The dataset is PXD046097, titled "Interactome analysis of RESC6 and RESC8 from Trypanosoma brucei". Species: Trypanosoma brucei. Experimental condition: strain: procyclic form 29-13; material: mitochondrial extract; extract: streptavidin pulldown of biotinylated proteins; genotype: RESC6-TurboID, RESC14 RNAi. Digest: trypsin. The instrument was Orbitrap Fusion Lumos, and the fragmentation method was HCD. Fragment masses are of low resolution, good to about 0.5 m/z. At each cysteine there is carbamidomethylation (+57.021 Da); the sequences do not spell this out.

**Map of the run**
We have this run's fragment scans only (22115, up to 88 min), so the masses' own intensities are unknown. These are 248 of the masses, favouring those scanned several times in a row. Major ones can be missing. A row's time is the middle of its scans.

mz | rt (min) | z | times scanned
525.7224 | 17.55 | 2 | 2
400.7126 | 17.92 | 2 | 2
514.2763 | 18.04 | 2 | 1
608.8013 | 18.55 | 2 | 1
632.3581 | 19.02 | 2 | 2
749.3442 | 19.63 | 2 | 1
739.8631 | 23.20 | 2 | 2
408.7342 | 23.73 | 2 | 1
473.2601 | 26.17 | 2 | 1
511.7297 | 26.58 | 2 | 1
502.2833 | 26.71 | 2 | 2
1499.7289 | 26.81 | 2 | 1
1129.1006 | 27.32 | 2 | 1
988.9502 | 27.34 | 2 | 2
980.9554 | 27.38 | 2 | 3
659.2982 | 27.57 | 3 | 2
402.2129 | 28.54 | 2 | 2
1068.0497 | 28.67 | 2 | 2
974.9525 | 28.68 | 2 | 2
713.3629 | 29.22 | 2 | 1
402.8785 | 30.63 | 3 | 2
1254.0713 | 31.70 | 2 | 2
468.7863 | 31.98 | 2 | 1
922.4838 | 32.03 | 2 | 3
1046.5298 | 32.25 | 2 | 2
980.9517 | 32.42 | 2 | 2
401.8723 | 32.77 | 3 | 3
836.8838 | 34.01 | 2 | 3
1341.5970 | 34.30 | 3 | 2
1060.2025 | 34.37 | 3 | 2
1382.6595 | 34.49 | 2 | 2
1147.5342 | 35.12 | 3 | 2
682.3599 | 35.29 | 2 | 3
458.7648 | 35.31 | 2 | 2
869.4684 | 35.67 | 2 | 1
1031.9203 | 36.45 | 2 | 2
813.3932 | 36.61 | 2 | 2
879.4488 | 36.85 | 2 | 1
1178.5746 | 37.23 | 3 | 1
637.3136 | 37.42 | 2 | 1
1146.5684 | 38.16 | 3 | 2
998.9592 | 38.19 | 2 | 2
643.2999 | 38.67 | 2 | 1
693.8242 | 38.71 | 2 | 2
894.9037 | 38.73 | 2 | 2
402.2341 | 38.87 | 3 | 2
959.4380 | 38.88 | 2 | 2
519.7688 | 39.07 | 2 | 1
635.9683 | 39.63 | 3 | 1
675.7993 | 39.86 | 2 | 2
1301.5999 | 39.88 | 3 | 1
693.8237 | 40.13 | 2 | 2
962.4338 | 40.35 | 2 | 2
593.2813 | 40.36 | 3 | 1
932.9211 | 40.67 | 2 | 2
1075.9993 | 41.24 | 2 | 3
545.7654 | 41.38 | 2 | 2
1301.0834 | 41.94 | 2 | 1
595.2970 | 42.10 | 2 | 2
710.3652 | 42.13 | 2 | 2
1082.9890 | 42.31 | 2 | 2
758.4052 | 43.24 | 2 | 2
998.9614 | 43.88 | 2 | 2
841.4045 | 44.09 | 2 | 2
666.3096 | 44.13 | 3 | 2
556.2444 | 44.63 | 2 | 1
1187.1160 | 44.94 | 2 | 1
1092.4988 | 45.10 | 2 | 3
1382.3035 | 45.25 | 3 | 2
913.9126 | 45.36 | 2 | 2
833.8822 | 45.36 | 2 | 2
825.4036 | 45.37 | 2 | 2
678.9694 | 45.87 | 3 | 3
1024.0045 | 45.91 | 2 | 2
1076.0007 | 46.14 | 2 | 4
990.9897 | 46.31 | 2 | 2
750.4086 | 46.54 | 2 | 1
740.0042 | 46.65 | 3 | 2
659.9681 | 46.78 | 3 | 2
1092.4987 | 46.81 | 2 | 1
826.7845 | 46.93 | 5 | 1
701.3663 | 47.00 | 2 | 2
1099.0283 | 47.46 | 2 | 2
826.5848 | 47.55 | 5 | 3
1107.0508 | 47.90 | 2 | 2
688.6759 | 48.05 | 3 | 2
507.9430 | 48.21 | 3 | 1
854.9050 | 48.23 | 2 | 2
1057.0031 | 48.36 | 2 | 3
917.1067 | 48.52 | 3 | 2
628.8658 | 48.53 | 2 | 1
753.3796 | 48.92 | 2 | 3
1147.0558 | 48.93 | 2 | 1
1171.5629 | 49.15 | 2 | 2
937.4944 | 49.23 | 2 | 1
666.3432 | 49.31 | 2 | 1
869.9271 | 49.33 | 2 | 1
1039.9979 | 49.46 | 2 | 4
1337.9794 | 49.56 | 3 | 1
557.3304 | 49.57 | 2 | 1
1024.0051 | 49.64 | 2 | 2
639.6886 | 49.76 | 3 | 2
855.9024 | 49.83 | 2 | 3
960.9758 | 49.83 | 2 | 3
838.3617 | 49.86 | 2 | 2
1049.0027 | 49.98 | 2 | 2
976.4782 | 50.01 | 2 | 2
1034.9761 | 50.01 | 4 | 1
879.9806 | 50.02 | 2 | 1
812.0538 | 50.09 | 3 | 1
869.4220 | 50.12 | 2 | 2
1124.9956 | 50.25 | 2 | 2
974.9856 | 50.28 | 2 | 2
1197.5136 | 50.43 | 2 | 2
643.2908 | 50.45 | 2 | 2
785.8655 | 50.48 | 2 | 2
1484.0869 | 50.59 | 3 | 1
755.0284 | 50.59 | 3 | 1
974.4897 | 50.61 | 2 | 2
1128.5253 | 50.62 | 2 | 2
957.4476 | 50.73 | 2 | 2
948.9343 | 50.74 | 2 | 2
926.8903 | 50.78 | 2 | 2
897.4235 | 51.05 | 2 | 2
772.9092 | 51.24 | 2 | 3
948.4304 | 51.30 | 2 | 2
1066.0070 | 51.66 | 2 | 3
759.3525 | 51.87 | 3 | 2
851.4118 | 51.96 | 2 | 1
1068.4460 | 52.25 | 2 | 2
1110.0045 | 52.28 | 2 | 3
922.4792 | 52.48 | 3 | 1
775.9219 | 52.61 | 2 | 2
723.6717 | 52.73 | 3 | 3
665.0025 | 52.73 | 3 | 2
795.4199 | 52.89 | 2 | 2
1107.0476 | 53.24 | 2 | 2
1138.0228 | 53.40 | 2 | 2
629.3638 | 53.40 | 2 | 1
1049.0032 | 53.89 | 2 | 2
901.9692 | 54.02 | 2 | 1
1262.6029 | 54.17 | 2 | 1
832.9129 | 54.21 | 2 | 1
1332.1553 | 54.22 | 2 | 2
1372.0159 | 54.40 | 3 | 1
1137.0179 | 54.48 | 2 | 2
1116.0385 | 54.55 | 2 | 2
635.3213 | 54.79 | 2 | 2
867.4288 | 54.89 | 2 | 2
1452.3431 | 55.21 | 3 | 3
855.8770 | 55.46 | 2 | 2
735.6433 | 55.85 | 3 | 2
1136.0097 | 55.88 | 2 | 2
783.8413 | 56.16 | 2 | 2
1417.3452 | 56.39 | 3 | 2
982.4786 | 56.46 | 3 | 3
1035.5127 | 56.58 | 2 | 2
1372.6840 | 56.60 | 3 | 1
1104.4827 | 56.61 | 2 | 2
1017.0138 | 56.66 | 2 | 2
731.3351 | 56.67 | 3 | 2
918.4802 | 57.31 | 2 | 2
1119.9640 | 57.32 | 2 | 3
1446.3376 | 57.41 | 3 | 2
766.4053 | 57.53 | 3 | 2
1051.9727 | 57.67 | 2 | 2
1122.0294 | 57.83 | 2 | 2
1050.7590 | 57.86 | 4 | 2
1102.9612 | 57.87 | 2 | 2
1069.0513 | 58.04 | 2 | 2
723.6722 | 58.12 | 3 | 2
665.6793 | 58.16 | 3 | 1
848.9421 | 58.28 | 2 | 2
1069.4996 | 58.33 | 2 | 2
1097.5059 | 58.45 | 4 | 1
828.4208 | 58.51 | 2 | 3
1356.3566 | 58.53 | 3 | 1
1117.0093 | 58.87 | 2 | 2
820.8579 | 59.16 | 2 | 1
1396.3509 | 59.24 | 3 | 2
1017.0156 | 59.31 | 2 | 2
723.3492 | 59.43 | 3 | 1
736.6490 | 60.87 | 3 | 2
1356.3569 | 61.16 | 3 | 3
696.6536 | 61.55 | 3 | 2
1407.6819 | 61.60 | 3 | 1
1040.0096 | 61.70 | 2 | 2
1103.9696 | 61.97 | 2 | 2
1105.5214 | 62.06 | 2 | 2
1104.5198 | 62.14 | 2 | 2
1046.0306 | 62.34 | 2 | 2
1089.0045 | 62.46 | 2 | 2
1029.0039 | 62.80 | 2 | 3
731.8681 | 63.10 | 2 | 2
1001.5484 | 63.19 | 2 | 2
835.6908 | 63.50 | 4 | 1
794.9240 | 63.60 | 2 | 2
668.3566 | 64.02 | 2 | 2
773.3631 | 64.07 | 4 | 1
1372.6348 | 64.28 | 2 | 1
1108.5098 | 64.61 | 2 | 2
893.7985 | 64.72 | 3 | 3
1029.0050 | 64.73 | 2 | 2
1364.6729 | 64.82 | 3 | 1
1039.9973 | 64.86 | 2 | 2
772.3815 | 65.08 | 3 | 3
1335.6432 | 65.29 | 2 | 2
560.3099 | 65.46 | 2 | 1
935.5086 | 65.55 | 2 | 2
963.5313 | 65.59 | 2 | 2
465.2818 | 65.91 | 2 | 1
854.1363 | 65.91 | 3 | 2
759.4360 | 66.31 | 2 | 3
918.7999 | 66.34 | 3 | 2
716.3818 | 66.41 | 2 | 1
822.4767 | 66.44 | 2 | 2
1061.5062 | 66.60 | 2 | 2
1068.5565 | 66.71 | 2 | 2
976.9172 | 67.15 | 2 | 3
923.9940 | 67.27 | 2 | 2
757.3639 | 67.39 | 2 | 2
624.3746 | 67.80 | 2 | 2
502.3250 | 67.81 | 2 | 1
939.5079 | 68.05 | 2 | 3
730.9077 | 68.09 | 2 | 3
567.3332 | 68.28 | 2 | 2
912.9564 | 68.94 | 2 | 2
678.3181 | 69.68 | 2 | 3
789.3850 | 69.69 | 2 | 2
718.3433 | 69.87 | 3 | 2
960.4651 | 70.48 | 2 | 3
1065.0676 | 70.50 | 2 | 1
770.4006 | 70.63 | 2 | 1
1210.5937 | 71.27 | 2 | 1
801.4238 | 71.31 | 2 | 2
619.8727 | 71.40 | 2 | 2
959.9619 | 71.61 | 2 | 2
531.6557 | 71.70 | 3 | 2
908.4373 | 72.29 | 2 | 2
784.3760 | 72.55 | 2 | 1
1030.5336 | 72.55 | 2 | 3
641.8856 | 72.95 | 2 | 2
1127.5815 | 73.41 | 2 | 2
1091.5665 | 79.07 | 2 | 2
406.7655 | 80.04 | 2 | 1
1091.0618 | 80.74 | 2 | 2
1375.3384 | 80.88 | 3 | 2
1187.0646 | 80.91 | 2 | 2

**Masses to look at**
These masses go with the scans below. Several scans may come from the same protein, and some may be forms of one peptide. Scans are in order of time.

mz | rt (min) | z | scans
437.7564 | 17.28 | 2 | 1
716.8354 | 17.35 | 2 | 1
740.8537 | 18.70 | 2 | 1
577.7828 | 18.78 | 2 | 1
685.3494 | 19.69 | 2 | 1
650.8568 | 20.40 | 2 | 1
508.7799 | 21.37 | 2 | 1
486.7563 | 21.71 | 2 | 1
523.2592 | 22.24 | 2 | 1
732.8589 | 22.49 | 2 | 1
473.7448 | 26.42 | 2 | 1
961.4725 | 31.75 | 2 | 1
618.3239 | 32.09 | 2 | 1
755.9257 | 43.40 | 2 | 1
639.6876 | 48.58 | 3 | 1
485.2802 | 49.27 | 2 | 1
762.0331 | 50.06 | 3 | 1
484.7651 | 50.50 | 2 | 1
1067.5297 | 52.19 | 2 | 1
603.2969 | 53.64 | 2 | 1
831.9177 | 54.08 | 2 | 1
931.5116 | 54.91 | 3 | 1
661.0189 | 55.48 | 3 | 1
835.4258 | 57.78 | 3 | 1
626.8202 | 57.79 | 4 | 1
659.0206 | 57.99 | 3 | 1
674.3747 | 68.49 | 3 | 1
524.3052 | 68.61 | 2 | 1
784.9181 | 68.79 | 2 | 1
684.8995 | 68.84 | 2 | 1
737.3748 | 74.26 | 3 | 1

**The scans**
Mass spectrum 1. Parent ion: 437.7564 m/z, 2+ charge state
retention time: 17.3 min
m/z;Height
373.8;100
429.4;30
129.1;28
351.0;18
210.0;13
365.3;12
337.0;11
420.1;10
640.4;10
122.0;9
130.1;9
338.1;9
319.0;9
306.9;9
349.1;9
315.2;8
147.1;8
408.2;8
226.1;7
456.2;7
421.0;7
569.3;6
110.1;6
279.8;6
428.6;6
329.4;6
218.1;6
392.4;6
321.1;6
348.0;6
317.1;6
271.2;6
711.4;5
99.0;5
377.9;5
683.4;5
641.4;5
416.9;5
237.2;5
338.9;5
Ranked matches: unidentified

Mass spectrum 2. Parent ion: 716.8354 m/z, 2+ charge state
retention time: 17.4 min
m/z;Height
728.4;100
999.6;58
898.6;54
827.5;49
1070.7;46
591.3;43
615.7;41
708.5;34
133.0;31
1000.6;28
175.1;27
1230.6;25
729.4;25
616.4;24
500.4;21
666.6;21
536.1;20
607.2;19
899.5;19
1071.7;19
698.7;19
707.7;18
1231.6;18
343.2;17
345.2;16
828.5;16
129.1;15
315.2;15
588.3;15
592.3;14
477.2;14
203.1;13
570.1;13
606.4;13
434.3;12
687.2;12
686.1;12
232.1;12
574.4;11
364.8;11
Ranked matches:
- TTCATAVHNQSSR | 0.99
Protein: Kinesin-like protein (Tb08.26A17.630, Q57XC6)
Labelled peaks:
477.2  y4
591.3  y5
728.4  y6
364.8  y6^2
827.5  y7
898.6  y8
999.6  y9
500.4  y9^2
1070.7  y10
536.1  y10^2
1230.6  y11
615.7  y11^2
666.6  y12^2
203.1  b2
434.3  b4
606.4  b6
574.4  y5-NH3
345.2  b3-H2O
588.3  b6-H2O
175.1  y1 or a2
707.7  prec-H2O^2
592.3  y5 iso1
729.4  y6 iso1
828.5  y7 iso1
899.5  y8 iso1
1000.6  y9 iso1
1071.7  y10 iso1
1231.6  y11 iso1

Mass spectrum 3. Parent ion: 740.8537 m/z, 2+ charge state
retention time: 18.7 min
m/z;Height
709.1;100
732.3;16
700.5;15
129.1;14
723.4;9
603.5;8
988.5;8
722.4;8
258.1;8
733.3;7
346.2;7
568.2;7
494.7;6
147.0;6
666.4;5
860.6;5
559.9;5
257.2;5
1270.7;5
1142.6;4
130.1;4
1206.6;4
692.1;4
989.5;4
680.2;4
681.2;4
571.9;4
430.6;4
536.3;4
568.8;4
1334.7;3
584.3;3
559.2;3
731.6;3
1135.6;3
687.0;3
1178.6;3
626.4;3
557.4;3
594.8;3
Ranked matches:
- RFGGGQEQQM[+15.9949]AQK | 0.99
Protein: Uncharacterized protein (Tb08.28A12.190, Q57WL3)
Labelled peaks:
147.0  y1
346.2  y3
1135.6  b10
1206.6  b11
1334.7  b12
257.2  y2-H2O
258.1  y2-NH3
1178.6  a11
129.1  a1 or y1-H2O
603.5  b6 or y5-H2O

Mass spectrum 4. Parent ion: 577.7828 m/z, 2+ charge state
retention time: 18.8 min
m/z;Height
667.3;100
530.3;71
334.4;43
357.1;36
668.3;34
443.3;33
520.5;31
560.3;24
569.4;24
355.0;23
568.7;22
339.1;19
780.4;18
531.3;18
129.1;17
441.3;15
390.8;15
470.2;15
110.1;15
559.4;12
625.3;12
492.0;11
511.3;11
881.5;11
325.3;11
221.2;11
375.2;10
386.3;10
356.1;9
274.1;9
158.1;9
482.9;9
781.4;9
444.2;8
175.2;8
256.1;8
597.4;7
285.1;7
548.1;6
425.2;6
Ranked matches:
- DGTTIHSGPGGR | 0.99
Protein: Uncharacterized protein (Tb08.28A12.190, Q57WL3)
Labelled peaks:
175.2  y1
386.3  y4
443.3  y5
530.3  y6
667.3  y7
334.4  y7^2
780.4  y8
390.8  y8^2
881.5  y9
441.3  y9^2
492.0  y10^2
520.5  y11^2
274.1  b3
375.2  b4
625.3  b6
158.1  y1-NH3
425.2  y5-H2O
511.3  y11-H2O^2
256.1  b3-H2O
357.1  b4-H2O
470.2  b5-H2O
597.4  a6
568.7  prec-H2O^2
110.1  immonium H
444.2  y5 iso1
531.3  y6 iso1
668.3  y7 iso1
781.4  y8 iso1

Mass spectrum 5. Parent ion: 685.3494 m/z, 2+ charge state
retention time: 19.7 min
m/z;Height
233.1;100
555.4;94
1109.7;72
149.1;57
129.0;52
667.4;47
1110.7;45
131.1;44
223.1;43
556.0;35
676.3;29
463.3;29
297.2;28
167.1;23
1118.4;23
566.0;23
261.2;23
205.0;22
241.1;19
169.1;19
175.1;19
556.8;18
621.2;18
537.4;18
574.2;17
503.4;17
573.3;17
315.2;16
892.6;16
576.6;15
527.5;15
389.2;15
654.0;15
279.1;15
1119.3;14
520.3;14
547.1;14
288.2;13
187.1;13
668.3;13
Ranked matches:
- M[+15.9949]IPSSHQQQVAK | 0.90
Protein: Multifunctional fusion protein (Tb10.70.4280, Q38BS5)
Labelled peaks:
573.3  y5
1109.7  y10
261.2  b2
527.5  b9^2
129.0  y1-H2O
233.1  a2
463.3  y8^2 or b8^2
555.4  y5-H2O or y10^2
676.3  prec-H2O^2
1110.7  y10 iso1

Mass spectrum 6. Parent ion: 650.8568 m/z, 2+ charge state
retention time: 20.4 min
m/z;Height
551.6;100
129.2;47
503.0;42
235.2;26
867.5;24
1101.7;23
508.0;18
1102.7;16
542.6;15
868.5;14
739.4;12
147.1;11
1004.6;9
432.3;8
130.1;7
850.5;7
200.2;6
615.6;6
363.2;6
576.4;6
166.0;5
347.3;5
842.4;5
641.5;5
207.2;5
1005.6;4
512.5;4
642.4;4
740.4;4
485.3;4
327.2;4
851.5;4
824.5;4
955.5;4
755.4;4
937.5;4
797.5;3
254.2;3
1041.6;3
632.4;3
Ranked matches:
- AKPHQYTQSIK | 0.99
Protein: Uncharacterized protein (Tb08.28A12.190, Q57WL3)
Labelled peaks:
147.1  y1
347.3  y3
576.4  y5
739.4  y6
867.5  y7
1004.6  y8
503.0  y8^2
1101.7  y9
551.6  y9^2
615.6  y10^2
200.2  b2
363.2  b6^2
1041.6  b9
129.2  y1-H2O
850.5  y7-NH3
542.6  y9-H2O^2
937.5  b8-NH3
740.4  y6 iso1
851.5  y7-NH3 iso1
868.5  y7 iso1
1005.6  y8 iso1
1102.7  y9 iso1

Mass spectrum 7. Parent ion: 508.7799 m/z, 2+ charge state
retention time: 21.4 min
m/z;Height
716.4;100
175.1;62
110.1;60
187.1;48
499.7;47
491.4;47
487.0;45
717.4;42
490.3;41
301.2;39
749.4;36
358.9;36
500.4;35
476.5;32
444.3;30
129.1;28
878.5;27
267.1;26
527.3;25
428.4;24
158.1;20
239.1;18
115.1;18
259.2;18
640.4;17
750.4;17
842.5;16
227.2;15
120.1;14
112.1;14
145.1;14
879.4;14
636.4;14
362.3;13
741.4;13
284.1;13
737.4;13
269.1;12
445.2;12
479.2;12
Ranked matches:
- GSRPEITTR | 0.99
Protein: Ribosomal protein S19, putative (Tb04.29M18.160, Q583K7)
Labelled peaks:
175.1  y1
490.3  y4
716.4  y6
358.9  y6^2
145.1  b2
301.2  b3
527.3  b5
640.4  b6
741.4  b7
842.5  b8
158.1  y1-NH3
259.2  y2-NH3
284.1  b3-NH3
499.7  prec-H2O^2
717.4  y6 iso1

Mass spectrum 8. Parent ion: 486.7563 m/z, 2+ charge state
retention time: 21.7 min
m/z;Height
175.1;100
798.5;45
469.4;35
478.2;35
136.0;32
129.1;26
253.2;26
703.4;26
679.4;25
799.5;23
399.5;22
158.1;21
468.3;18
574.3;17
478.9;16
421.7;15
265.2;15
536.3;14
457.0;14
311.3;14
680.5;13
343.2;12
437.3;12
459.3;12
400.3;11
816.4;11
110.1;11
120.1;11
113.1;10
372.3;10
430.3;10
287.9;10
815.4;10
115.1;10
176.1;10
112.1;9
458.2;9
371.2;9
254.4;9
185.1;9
Ranked matches:
- LREHFDR | 0.99
Protein: Uncharacterized protein (Tb09.211.2430, Q38DR3)
Labelled peaks:
175.1  y1
437.3  y3
574.3  y4
287.9  y4^2
703.4  y5
430.3  y6^2
536.3  b4
798.5  b6
158.1  y1-NH3
253.2  b2-NH3
371.2  a3
478.2  prec-H2O^2
110.1  immonium H
120.1  immonium F
799.5  b6 iso1

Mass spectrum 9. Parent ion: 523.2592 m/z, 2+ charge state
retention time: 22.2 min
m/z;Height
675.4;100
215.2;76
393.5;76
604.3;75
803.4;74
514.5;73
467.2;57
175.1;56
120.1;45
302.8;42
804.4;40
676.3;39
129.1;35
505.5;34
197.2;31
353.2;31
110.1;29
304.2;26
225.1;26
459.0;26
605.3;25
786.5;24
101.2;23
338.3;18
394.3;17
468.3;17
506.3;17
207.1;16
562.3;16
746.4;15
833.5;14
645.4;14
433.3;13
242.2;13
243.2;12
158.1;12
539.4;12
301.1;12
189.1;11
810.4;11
Ranked matches:
- ELQAHYER | 0.99
Protein: 2-oxoisovalerate dehydrogenase subunit alpha (Tb10.70.7550, Q38CH4)
Labelled peaks:
175.1  y1
304.2  y2
467.2  y3
604.3  y4
302.8  y4^2
675.4  y5
338.3  y5^2
803.4  y6
459.0  y7^2
243.2  b2
158.1  y1-NH3
786.5  y6-NH3
225.1  b2-H2O
353.2  b3-H2O
562.3  b5-NH3
215.2  a2
514.5  prec-H2O^2
110.1  immonium H
468.3  y3 iso1
605.3  y4 iso1
676.3  y5 iso1
804.4  y6 iso1

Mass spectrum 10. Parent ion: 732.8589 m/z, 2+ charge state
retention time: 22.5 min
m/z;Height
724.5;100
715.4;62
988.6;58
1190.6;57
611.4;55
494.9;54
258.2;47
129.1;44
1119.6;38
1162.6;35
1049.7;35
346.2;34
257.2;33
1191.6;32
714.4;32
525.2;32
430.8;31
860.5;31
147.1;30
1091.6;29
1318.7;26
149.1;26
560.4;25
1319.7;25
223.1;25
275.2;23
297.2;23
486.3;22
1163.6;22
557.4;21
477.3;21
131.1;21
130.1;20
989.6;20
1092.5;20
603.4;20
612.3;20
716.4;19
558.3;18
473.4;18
Compared with scan 3, this peptide measures about 15.99 Da lighter. The peaks in common include scan 3's y1 and y3. Moved by the same mass: that scan's b10 to 1119.6, b11 to 1190.6, b12 to 1318.7.
Ranked matches:
- RFGGGQEQQMAQK | 0.99
Protein: Uncharacterized protein (Tb08.28A12.190, Q57WL3)
Labelled peaks:
147.1  y1
275.2  y2
346.2  y3
477.3  y4
603.4  b6
860.5  b8
430.8  b8^2
988.6  b9
494.9  b9^2
1119.6  b10
560.4  b10^2
1190.6  b11
1318.7  b12
257.2  y2-H2O
258.2  y2-NH3
714.4  b7-H2O
1091.6  a10
129.1  a1 or y1-H2O
989.6  b9 iso1
1191.6  b11 iso1
1319.7  b12 iso1

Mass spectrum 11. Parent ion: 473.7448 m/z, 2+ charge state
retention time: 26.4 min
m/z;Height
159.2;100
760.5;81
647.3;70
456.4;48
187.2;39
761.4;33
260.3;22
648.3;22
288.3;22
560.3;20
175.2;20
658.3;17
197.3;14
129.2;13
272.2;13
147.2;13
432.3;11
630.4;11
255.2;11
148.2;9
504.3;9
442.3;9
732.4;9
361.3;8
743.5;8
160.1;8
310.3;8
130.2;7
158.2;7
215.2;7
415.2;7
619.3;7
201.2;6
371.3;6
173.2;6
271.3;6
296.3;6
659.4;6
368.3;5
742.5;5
Ranked matches:
- SVLSQCPR | 0.99
Protein: Uncharacterized protein (Tb08.28A12.190, Q57WL3)
Labelled peaks:
175.2  y1
432.3  y3
560.3  y4
647.3  y5
760.5  y6
187.2  b2
158.2  y1-NH3
255.2  y2-NH3
415.2  y3-NH3
630.4  y5-NH3
742.5  y6-H2O
743.5  y6-NH3
658.3  b6-NH3
159.2  a2
272.2  y2 or a3
648.3  y5 iso1
659.4  b6-NH3 iso1
761.4  y6 iso1

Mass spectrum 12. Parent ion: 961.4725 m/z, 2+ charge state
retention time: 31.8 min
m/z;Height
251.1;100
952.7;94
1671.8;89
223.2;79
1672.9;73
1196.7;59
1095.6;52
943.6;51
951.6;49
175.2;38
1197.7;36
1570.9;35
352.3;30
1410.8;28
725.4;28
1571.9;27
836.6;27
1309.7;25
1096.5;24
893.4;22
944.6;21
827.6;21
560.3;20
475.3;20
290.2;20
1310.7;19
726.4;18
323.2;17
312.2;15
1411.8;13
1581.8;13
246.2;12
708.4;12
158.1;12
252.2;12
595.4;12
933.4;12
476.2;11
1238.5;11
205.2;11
Ranked matches:
- HLTCTLTGSPEHLYHR | 0.99
Protein: Cytochrome c oxidase subunit 10, putative (Tb11.01.4702, Q382M2)
Labelled peaks:
175.2  y1
312.2  y2
475.3  y3
725.4  y5
951.6  y7
1095.6  y9
1196.7  y10
1309.7  y11
1410.8  y12
1570.9  y13
1671.8  y14
893.4  y15^2
251.1  b2
352.3  b3
726.4  b6
158.1  y1-NH3
933.4  y7-H2O
595.4  b5-H2O
223.2  a2
708.4  b6-H2O or y5-NH3
827.6  y14-H2O^2 or b7
836.6  y14^2 or y6-H2O
952.7  prec-H2O^2
1096.5  y9 iso1
1310.7  y11 iso1
1411.8  y12 iso1
1571.9  y13 iso1
1672.9  y14 iso1

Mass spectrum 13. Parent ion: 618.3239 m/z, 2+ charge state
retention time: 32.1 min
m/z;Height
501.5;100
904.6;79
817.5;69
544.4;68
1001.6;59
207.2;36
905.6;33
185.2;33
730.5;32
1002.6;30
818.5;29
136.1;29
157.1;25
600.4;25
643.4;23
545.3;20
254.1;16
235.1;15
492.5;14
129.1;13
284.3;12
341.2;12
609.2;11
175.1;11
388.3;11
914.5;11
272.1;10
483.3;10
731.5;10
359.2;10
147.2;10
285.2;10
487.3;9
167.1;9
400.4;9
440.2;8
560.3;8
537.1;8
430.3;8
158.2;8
Ranked matches:
- YAPSSSVGVNVR | 0.99
Protein: Uncharacterized protein (Tb08.28A12.190, Q57WL3)
Labelled peaks:
175.1  y1
388.3  y3
487.3  y4
544.4  y5
643.4  y6
730.5  y7
817.5  y8
904.6  y9
1001.6  y10
501.5  y10^2
537.1  y11^2
235.1  b2
157.1  y1-H2O
400.4  y8-H2O^2
207.2  a2
609.2  prec-H2O^2
545.3  y5 iso1
731.5  y7 iso1
818.5  y8 iso1
905.6  y9 iso1
1002.6  y10 iso1

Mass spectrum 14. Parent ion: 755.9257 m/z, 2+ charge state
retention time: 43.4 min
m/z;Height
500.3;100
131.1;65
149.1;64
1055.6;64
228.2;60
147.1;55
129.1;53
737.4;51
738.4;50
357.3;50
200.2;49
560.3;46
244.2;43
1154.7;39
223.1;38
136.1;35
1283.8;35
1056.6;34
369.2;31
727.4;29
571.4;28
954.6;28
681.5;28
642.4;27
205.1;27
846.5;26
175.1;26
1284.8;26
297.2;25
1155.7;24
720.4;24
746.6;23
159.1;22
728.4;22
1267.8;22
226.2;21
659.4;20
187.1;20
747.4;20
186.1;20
Ranked matches:
- NLEVTCIARPLPK | 0.99
Protein: Flagellar attachment zone protein 1 conserved domain-containing protein (TB927.1.4310, Q4GYE7)
Labelled peaks:
147.1  y1
244.2  y2
681.5  y6
954.6  y8
1055.6  y9
1154.7  y10
1283.8  y11
642.4  y11^2
228.2  b2
1267.8  b11
129.1  y1-H2O
226.2  y2-H2O
200.2  a2
357.3  y3 or b3
1056.6  y9 iso1
1155.7  y10 iso1
1284.8  y11 iso1

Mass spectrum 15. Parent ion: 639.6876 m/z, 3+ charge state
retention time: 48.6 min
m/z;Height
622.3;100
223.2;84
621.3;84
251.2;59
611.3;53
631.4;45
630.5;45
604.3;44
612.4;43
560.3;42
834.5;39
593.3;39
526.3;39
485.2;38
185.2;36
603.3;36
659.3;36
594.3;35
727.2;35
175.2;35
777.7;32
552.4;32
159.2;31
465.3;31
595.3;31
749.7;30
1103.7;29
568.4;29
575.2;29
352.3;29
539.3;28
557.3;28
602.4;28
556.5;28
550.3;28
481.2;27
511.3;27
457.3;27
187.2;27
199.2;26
Ranked matches:
- SYLTHLVASTTLRPTEK | 0.90
Protein: Uncharacterized protein (Tb11.18.0009, Q386U1)
Labelled peaks:
630.5  y5
1103.7  y10
552.4  y10^2
727.2  y13^2
485.2  y13^3
777.7  y14^2
834.5  y15^2
556.5  y15^3
251.2  b2
465.3  b4
602.4  b5
457.3  y4-NH3
223.2  a2

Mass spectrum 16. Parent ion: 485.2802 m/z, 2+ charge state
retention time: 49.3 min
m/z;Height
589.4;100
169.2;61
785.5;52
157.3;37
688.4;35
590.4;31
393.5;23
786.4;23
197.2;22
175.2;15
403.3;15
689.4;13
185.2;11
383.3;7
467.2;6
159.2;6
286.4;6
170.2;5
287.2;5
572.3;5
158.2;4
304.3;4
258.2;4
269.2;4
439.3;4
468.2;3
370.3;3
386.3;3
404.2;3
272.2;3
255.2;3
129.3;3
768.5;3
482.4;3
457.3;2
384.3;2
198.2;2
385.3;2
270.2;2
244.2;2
Ranked matches:
- ALPVWVER | 0.99
Protein: Uncharacterized protein (Tb08.28A12.190, Q57WL3)
Labelled peaks:
175.2  y1
304.3  y2
403.3  y3
589.4  y4
688.4  y5
785.5  y6
393.5  y6^2
185.2  b2
386.3  y3-NH3
572.3  y4-NH3
768.5  y6-NH3
157.3  a2
159.2  immonium W
404.2  y3 iso1
590.4  y4 iso1
689.4  y5 iso1
786.4  y6 iso1

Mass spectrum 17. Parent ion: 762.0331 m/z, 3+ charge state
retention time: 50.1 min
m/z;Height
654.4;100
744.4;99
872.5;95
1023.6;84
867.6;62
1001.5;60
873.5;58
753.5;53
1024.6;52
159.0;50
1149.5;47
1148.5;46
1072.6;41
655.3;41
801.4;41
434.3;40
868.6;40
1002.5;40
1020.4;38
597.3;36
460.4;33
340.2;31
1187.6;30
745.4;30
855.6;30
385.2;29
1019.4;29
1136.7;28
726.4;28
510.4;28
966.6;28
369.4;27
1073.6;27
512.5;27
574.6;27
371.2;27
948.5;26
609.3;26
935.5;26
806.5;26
Ranked matches:
- SEHNWM[+15.9949]FAEIGVNVGHEALK | 0.98
Protein: Uncharacterized protein (Tb09.211.2430, Q38DR3)
Labelled peaks:
460.4  y4
597.3  y5
753.5  y7
867.6  y8
434.3  y8^2
966.6  y9
1023.6  y10
512.5  y10^2
1136.7  y11
801.4  b6
948.5  b7
1019.4  b8
510.4  b8^2
1148.5  b9
609.3  b16^3
654.4  b5 or y6
159.0  immonium W
868.6  y8 iso1
1024.6  y10 iso1

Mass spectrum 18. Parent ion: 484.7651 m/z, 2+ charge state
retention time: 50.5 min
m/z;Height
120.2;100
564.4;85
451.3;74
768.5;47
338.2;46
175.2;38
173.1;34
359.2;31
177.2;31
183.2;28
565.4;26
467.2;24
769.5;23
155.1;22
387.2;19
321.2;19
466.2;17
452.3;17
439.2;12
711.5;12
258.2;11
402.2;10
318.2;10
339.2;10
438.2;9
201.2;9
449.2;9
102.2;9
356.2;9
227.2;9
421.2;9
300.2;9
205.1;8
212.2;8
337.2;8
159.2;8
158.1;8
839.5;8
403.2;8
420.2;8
Ranked matches:
- EAGFLLYR | 0.99
Protein: 2-oxoisovalerate dehydrogenase subunit alpha (Tb10.70.7550, Q38CH4)
Labelled peaks:
175.2  y1
338.2  y2
451.3  y3
564.4  y4
711.5  y5
356.2  y5^2
768.5  y6
839.5  y7
420.2  y7^2
201.2  b2
258.2  b3
158.1  y1-NH3
321.2  y2-NH3
183.2  b2-H2O
387.2  b4-H2O
102.2  a1
173.1  a2
120.2  immonium F
452.3  y3 iso1
565.4  y4 iso1
769.5  y6 iso1

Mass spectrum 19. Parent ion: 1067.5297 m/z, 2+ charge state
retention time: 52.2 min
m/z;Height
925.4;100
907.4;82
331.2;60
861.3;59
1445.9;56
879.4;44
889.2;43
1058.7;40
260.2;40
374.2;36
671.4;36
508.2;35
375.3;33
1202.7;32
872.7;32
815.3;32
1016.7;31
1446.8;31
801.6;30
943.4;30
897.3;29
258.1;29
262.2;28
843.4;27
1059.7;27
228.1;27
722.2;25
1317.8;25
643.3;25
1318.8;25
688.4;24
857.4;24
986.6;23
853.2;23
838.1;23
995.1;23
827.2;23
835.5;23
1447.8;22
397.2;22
Ranked matches:
- GGFYTYGADGSSVALNTVVQK | 0.90
Protein: 3-hydroxyacyl-CoA dehydrogenase C-terminal domain-containing protein (Tb10.70.3190, Q38BJ2)
Labelled peaks:
374.2  y3
688.4  y6
801.6  y7
872.7  y8
1202.7  y12
1317.8  y13
1445.9  y15
262.2  b3
258.1  y2-NH3
508.2  b5-H2O
671.4  b6-H2O
397.2  a4
1318.8  y13 iso1
1446.8  y15 iso1

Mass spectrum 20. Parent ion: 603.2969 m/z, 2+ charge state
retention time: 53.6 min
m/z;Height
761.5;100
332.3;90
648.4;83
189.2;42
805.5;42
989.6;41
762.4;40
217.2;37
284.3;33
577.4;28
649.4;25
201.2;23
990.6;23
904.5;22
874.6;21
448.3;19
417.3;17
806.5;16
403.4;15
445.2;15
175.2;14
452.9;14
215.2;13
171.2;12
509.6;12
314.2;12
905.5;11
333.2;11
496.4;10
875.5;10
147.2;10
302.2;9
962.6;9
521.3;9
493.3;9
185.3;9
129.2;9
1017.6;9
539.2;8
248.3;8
Ranked matches:
- SEDILAELCR | 0.99
Protein: Uncharacterized protein (Tb08.28A12.190, Q57WL3)
Labelled peaks:
175.2  y1
448.3  y3
577.4  y4
648.4  y5
761.5  y6
874.6  y7
989.6  y8
217.2  b2
332.3  b3
445.2  b4
314.2  b3-H2O
189.2  a2
417.3  a4
649.4  y5 iso1
762.4  y6 iso1
875.5  y7 iso1
990.6  y8 iso1

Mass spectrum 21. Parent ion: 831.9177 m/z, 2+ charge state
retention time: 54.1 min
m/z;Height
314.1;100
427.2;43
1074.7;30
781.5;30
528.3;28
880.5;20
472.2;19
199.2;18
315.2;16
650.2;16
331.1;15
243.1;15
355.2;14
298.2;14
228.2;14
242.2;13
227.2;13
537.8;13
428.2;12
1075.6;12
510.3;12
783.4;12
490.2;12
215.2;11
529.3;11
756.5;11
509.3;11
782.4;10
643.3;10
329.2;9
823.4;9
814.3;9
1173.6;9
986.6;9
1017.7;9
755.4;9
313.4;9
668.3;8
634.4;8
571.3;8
Ranked matches:
- [-17.0265]-QNYTVGHVFSGLTTR | 0.99
Protein: Uncharacterized protein (Tb08.28A12.190, Q57WL3)
Labelled peaks:
634.4  y6
781.5  y7
880.5  y8
1017.7  y9
509.3  y9^2
1074.7  y10
537.8  y10^2
490.2  b4
783.4  b7
472.2  b4-H2O
571.3  b5-H2O
755.4  a7
1173.6  b11 or y11
782.4  y7 iso1
1075.6  y10 iso1

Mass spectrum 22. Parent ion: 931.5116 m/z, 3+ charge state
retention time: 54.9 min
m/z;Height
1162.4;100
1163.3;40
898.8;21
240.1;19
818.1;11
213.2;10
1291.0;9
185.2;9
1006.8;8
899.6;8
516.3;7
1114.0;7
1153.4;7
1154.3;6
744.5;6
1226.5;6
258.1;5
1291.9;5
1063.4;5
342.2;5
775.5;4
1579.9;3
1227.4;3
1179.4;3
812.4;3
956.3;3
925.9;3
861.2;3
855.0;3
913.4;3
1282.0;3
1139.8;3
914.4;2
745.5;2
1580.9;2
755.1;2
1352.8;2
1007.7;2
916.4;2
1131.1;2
Ranked matches:
- VLEKPTLTDGTERPLLIGDLDNLNR | 0.99
Protein: J domain-containing protein (Tb11.02.2460, Q385T3)
Labelled peaks:
516.3  y4
744.5  y6
916.4  y8
1352.8  y12
755.1  y13^2
956.3  y17^2
1006.8  y18^2
1063.4  y19^2
1114.0  y20^2
1162.4  y21^2
1226.5  y22^2
818.1  y22^3
1291.0  y23^2
213.2  b2
342.2  b3
185.2  a2
898.8  y16^2 or y24^3
745.5  y6 iso1

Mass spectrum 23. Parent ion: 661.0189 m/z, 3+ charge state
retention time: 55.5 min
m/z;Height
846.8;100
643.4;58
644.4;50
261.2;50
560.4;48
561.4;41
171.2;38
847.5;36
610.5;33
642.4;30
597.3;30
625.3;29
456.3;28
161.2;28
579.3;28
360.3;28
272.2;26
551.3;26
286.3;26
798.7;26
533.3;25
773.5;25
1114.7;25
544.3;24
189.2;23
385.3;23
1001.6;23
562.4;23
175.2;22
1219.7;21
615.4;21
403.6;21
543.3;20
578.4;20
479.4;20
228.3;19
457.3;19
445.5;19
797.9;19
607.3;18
Ranked matches:
- TSTPPFHVLDLEGNIVNK | 0.99
Protein: 2-oxoisovalerate dehydrogenase subunit alpha (Tb10.70.7550, Q38CH4)
Labelled peaks:
261.2  y2
360.3  y3
644.4  y6
773.5  y7
1001.6  y9
1114.7  y10
607.3  y11^2
797.9  y14^2
846.8  y15^2
189.2  b2
171.2  b2-H2O
272.2  b3-H2O
161.2  a2
456.3  y4-NH3 or a5

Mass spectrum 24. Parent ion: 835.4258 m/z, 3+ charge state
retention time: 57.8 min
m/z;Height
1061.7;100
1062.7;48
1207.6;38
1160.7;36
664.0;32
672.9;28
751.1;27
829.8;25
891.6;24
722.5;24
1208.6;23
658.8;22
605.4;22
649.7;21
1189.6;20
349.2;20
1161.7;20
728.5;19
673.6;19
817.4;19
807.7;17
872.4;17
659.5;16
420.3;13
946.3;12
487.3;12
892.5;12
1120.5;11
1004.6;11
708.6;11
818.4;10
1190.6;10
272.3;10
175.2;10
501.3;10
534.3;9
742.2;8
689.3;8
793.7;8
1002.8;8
Ranked matches:
- EEDRLNDTFSHVGLYNIVVGAR | 0.99
Protein: Uncharacterized protein (Tb08.28A12.190, Q57WL3)
Labelled peaks:
175.2  y1
501.3  y5
728.5  y7
891.6  y8
1004.6  y9
1061.7  y10
1160.7  y11
649.7  y12^2
817.4  y15^2
659.5  y18^3
872.4  b7
487.3  b8^2
1120.5  b9
1207.6  b10
672.9  b11^2
722.5  b12^2
751.1  b13^2
807.7  b14^2
946.3  b16^2
1002.8  b17^2
1189.6  b10-H2O
664.0  b11-H2O^2
829.8  prec-H2O^3
892.5  y8 iso1
1062.7  y10 iso1
1161.7  y11 iso1
1208.6  b10 iso1

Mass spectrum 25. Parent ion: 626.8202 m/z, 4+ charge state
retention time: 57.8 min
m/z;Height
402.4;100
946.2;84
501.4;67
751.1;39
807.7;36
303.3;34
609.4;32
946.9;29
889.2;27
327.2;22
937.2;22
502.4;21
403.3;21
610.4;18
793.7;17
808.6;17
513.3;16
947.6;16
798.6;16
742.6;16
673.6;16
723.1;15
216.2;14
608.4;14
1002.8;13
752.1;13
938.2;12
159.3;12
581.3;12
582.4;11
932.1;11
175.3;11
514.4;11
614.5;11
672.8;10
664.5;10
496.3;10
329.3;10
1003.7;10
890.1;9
Same neutral mass as scan 24, in a different charge state and at about the same time. The peaks in common include scan 24's b11^2, b13^2, b14^2, b16^2, b17^2, y1 and y5.
Ranked matches:
- EEDRLNDTFSHVGLYNIVVGAR | 0.90
Protein: Uncharacterized protein (Tb08.28A12.190, Q57WL3)
Labelled peaks:
175.3  y1
303.3  y3
402.4  y4
501.4  y5
614.5  y6
672.8  b11^2
751.1  b13^2
807.7  b14^2
889.2  b15^2
946.2  b16^2
1002.8  b17^2
513.3  b4-NH3
798.6  b14-H2O^2
937.2  b16-H2O^2
403.3  y4 iso1
502.4  y5 iso1

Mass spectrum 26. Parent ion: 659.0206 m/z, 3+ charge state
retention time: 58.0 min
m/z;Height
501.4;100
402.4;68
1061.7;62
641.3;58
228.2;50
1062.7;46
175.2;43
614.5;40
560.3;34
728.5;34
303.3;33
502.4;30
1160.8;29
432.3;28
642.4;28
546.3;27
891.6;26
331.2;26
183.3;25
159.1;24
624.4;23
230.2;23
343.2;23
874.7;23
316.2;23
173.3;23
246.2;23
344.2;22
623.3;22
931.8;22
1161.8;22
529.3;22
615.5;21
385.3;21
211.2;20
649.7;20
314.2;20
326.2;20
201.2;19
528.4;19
Against scan 25, this peptide measures about 529.21 Da lighter. Recurring here: scan 25's y1, y3, y4, y5 and y6. Moved by the same mass, divided by the ion's charge: scan 25's b15^2 to 624.4 (b11^2 here).
Ranked matches:
- LNDTFSHVGLYNIVVGAR | 0.99
Protein: Uncharacterized protein (Tb08.28A12.190, Q57WL3)
Labelled peaks:
175.2  y1
246.2  y2
303.3  y3
402.4  y4
501.4  y5
614.5  y6
728.5  y7
891.6  y8
1061.7  y10
1160.8  y11
649.7  y12^2
874.7  y16^2
931.8  y17^2
228.2  b2
343.2  b3
624.4  b11^2
385.3  y4-NH3
211.2  b2-NH3
326.2  b3-NH3
502.4  y5 iso1
615.5  y6 iso1
1062.7  y10 iso1
1161.8  y11 iso1

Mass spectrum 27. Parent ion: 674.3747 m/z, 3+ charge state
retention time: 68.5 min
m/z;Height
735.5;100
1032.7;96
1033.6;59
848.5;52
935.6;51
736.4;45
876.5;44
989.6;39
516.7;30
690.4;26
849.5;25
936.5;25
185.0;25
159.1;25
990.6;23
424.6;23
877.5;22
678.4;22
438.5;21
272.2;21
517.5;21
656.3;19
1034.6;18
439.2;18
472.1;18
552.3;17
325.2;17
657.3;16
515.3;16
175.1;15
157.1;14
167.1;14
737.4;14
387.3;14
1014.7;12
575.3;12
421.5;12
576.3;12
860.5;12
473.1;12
Ranked matches:
- NPLIHDWLPSIGYQVLR | 0.99
Protein: 3-hydroxyacyl-CoA dehydrogenase C-terminal domain-containing protein (Tb10.70.3190, Q38BJ2)
Labelled peaks:
175.1  y1
387.3  y3
515.3  y4
678.4  y5
735.5  y6
848.5  y7
935.6  y8
1032.7  y9
516.7  y9^2
325.2  b3
575.3  b5
690.4  b6
876.5  b7
989.6  b8
159.1  immonium W
736.4  y6 iso1
849.5  y7 iso1
877.5  b7 iso1
936.5  y8 iso1
990.6  b8 iso1
1033.6  y9 iso1

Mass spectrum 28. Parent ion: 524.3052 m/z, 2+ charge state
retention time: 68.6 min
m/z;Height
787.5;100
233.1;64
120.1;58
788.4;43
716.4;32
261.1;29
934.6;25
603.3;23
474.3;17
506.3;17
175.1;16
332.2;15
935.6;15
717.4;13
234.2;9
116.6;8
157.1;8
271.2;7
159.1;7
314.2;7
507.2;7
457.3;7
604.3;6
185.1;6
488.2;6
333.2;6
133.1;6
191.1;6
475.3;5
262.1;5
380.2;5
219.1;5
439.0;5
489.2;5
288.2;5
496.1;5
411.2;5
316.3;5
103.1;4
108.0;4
Ranked matches:
- LFALEWIR | 0.99
Protein: Uncharacterized protein (Tb09.211.2430, Q38DR3)
Labelled peaks:
175.1  y1
288.2  y2
474.3  y3
603.3  y4
716.4  y5
787.5  y6
934.6  y7
261.1  b2
332.2  b3
157.1  y1-H2O
271.2  y2-NH3
457.3  y3-NH3
314.2  b3-H2O
233.1  a2
120.1  immonium F
159.1  immonium W
475.3  y3 iso1
604.3  y4 iso1
717.4  y5 iso1
788.4  y6 iso1
935.6  y7 iso1

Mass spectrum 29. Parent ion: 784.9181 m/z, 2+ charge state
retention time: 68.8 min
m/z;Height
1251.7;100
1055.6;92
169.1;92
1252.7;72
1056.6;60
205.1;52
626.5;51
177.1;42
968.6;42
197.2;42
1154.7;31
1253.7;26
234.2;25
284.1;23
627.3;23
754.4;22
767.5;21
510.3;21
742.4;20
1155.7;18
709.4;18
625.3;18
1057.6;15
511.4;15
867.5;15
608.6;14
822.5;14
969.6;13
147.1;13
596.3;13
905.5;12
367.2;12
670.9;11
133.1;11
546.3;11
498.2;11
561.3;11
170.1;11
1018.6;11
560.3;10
Ranked matches:
- GFIPVSTLEDYISK | 0.99
Protein: J domain-containing protein (Tb11.02.2460, Q385T3)
Labelled peaks:
147.1  y1
234.2  y2
510.3  y4
625.3  y5
754.4  y6
867.5  y7
968.6  y8
1055.6  y9
1154.7  y10
1251.7  y11
626.5  y11^2
205.1  b2
177.1  a2
969.6  y8 iso1
1056.6  y9 iso1
1155.7  y10 iso1
1252.7  y11 iso1

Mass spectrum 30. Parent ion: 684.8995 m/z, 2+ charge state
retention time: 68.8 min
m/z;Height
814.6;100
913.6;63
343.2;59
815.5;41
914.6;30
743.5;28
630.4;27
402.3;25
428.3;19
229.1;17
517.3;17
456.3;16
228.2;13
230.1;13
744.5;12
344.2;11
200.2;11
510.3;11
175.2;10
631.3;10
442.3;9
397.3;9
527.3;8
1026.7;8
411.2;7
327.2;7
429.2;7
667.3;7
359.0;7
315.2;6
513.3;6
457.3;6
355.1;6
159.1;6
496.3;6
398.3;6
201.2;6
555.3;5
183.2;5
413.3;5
Ranked matches:
- LSETHVFVLVPK | 0.30
- TVNVVPLWQRR picked at isotope +1 | 0.05
The evidence is split between these peptides.
Protein: Ribosomal RNA-processing protein 44 (Tb11.02.5380, Q384R7), if the peptide is right
Labelled peaks (best match):
343.2  y3
456.3  y4
555.3  y5
667.3  b6
814.6  b7
913.6  b8
1026.7  b9
183.2  b2-H2O
413.3  b4-H2O
457.3  y4 iso1
815.5  b7 iso1
914.6  b8 iso1

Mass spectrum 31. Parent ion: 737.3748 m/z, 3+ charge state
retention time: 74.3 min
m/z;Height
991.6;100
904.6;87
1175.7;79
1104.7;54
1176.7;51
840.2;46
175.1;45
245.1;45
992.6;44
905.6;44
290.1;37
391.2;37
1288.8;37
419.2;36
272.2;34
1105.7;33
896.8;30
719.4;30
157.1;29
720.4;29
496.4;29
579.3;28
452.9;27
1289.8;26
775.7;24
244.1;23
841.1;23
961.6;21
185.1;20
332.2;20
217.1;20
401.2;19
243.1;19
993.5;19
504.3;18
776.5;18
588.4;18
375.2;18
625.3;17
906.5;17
Ranked matches:
- SSDEIENFLALSPLDRFEK | 0.99
Protein: 2-oxoisovalerate dehydrogenase subunit alpha (Tb10.70.7550, Q38CH4)
Labelled peaks:
579.3  y4
904.6  y7
452.9  y7^2
991.6  y8
496.4  y8^2
1104.7  y9
1175.7  y10
588.4  y10^2
1288.8  y11
775.7  y13^2
840.2  y14^2
896.8  y15^2
175.1  b2
290.1  b3
419.2  b4
157.1  b2-H2O
272.2  b3-H2O
401.2  b4-H2O
391.2  a4
504.3  a5
905.6  y7 iso1
992.6  y8 iso1
1105.7  y9 iso1
1176.7  y10 iso1
1289.8  y11 iso1

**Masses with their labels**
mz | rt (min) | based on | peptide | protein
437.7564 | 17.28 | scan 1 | unknown | -
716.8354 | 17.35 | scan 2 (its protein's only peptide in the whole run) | TTCATAVHNQSSR | Tb08.26A17.630 (rests on one peptide)
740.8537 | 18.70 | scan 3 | RFGGGQEQQM[+15.9949]AQK | Tb08.28A12.190
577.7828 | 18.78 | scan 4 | DGTTIHSGPGGR | Tb08.28A12.190
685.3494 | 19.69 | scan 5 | M[+15.9949]IPSSHQQQVAK | Multifunctional fusion protein (Q38BS5)
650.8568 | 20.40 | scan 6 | AKPHQYTQSIK | Tb08.28A12.190
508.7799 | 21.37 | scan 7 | GSRPEITTR | Tb04.29M18.160
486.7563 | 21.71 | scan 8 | LREHFDR | Uncharacterized protein (Q38DR3)
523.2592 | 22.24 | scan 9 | ELQAHYER | 2-oxoisovalerate dehydrogenase subunit alpha (Q38CH4)
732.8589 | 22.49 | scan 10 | RFGGGQEQQMAQK | Tb08.28A12.190
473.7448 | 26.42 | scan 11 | SVLSQCPR | Tb08.28A12.190
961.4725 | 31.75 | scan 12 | HLTCTLTGSPEHLYHR | Cytochrome c oxidase subunit 10, putative (Q382M2)
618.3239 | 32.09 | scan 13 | YAPSSSVGVNVR | Tb08.28A12.190
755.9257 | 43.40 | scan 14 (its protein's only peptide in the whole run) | NLEVTCIARPLPK | Flagellar attachment zone protein 1 conserved domain-containing protein (Q4GYE7) (rests on one peptide)
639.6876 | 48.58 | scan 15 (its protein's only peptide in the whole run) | SYLTHLVASTTLRPTEK | Uncharacterized protein (Q386U1) (rests on one peptide)
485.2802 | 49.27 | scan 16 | ALPVWVER | Tb08.28A12.190
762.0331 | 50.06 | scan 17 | SEHNWM[+15.9949]FAEIGVNVGHEALK | Uncharacterized protein (Q38DR3)
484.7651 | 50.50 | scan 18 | EAGFLLYR | 2-oxoisovalerate dehydrogenase subunit alpha (Q38CH4)
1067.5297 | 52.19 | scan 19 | GGFYTYGADGSSVALNTVVQK | 3-hydroxyacyl-CoA dehydrogenase C-terminal domain-containing protein (Q38BJ2)
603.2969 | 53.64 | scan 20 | SEDILAELCR | Tb08.28A12.190
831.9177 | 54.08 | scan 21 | [-17.0265]-QNYTVGHVFSGLTTR | Tb08.28A12.190
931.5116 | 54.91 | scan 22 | VLEKPTLTDGTERPLLIGDLDNLNR | J domain-containing protein (Q385T3)
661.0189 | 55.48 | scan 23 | TSTPPFHVLDLEGNIVNK | 2-oxoisovalerate dehydrogenase subunit alpha (Q38CH4)
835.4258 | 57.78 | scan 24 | EEDRLNDTFSHVGLYNIVVGAR | Tb08.28A12.190
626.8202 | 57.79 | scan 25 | EEDRLNDTFSHVGLYNIVVGAR | Tb08.28A12.190
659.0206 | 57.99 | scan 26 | LNDTFSHVGLYNIVVGAR | Tb08.28A12.190
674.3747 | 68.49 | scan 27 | NPLIHDWLPSIGYQVLR | 3-hydroxyacyl-CoA dehydrogenase C-terminal domain-containing protein (Q38BJ2)
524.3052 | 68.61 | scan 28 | LFALEWIR | Uncharacterized protein (Q38DR3)
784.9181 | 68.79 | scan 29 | GFIPVSTLEDYISK | J domain-containing protein (Q385T3)
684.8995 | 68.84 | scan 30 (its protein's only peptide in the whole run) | LSETHVFVLVPK (only a guess) | Ribosomal RNA-processing protein 44 (Q384R7), if the peptide is right (rests on one peptide)
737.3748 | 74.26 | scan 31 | SSDEIENFLALSPLDRFEK | 2-oxoisovalerate dehydrogenase subunit alpha (Q38CH4)

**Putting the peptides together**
- Scans 3, 4, 6, 10, 11, 13, 16, 20, 21, 24, 25 and 26: 10 peptides of Uncharacterized protein (Tb08.28A12.190, Q57WL3). These scans cover residues 159-168, 262-269, 350-361, 386-400, 604-615, 653-663, 749-770, 809-816 and 886-898 of its 905 residues.
- Scans 8, 17 and 28: 3 peptides of Uncharacterized protein (Tb09.211.2430, Q38DR3). These scans cover residues 194-200, 325-332 and 438-457 of its 602 residues.
- Scans 9, 18, 23 and 31: 4 peptides of 2-oxoisovalerate dehydrogenase subunit alpha (Tb10.70.7550, Q38CH4). These scans cover residues 44-61, 130-137, 324-342 and 402-409 of its 416 residues.
- Scans 19 and 27: 2 peptides of 3-hydroxyacyl-CoA dehydrogenase C-terminal domain-containing protein (Tb10.70.3190, Q38BJ2). These scans cover residues 1020-1036 and 1051-1071 of its 1183 residues.
- Scans 22 and 29: 2 peptides of J domain-containing protein (Tb11.02.2460, Q385T3). These scans cover residues 137-150 and 204-228 of its 443 residues.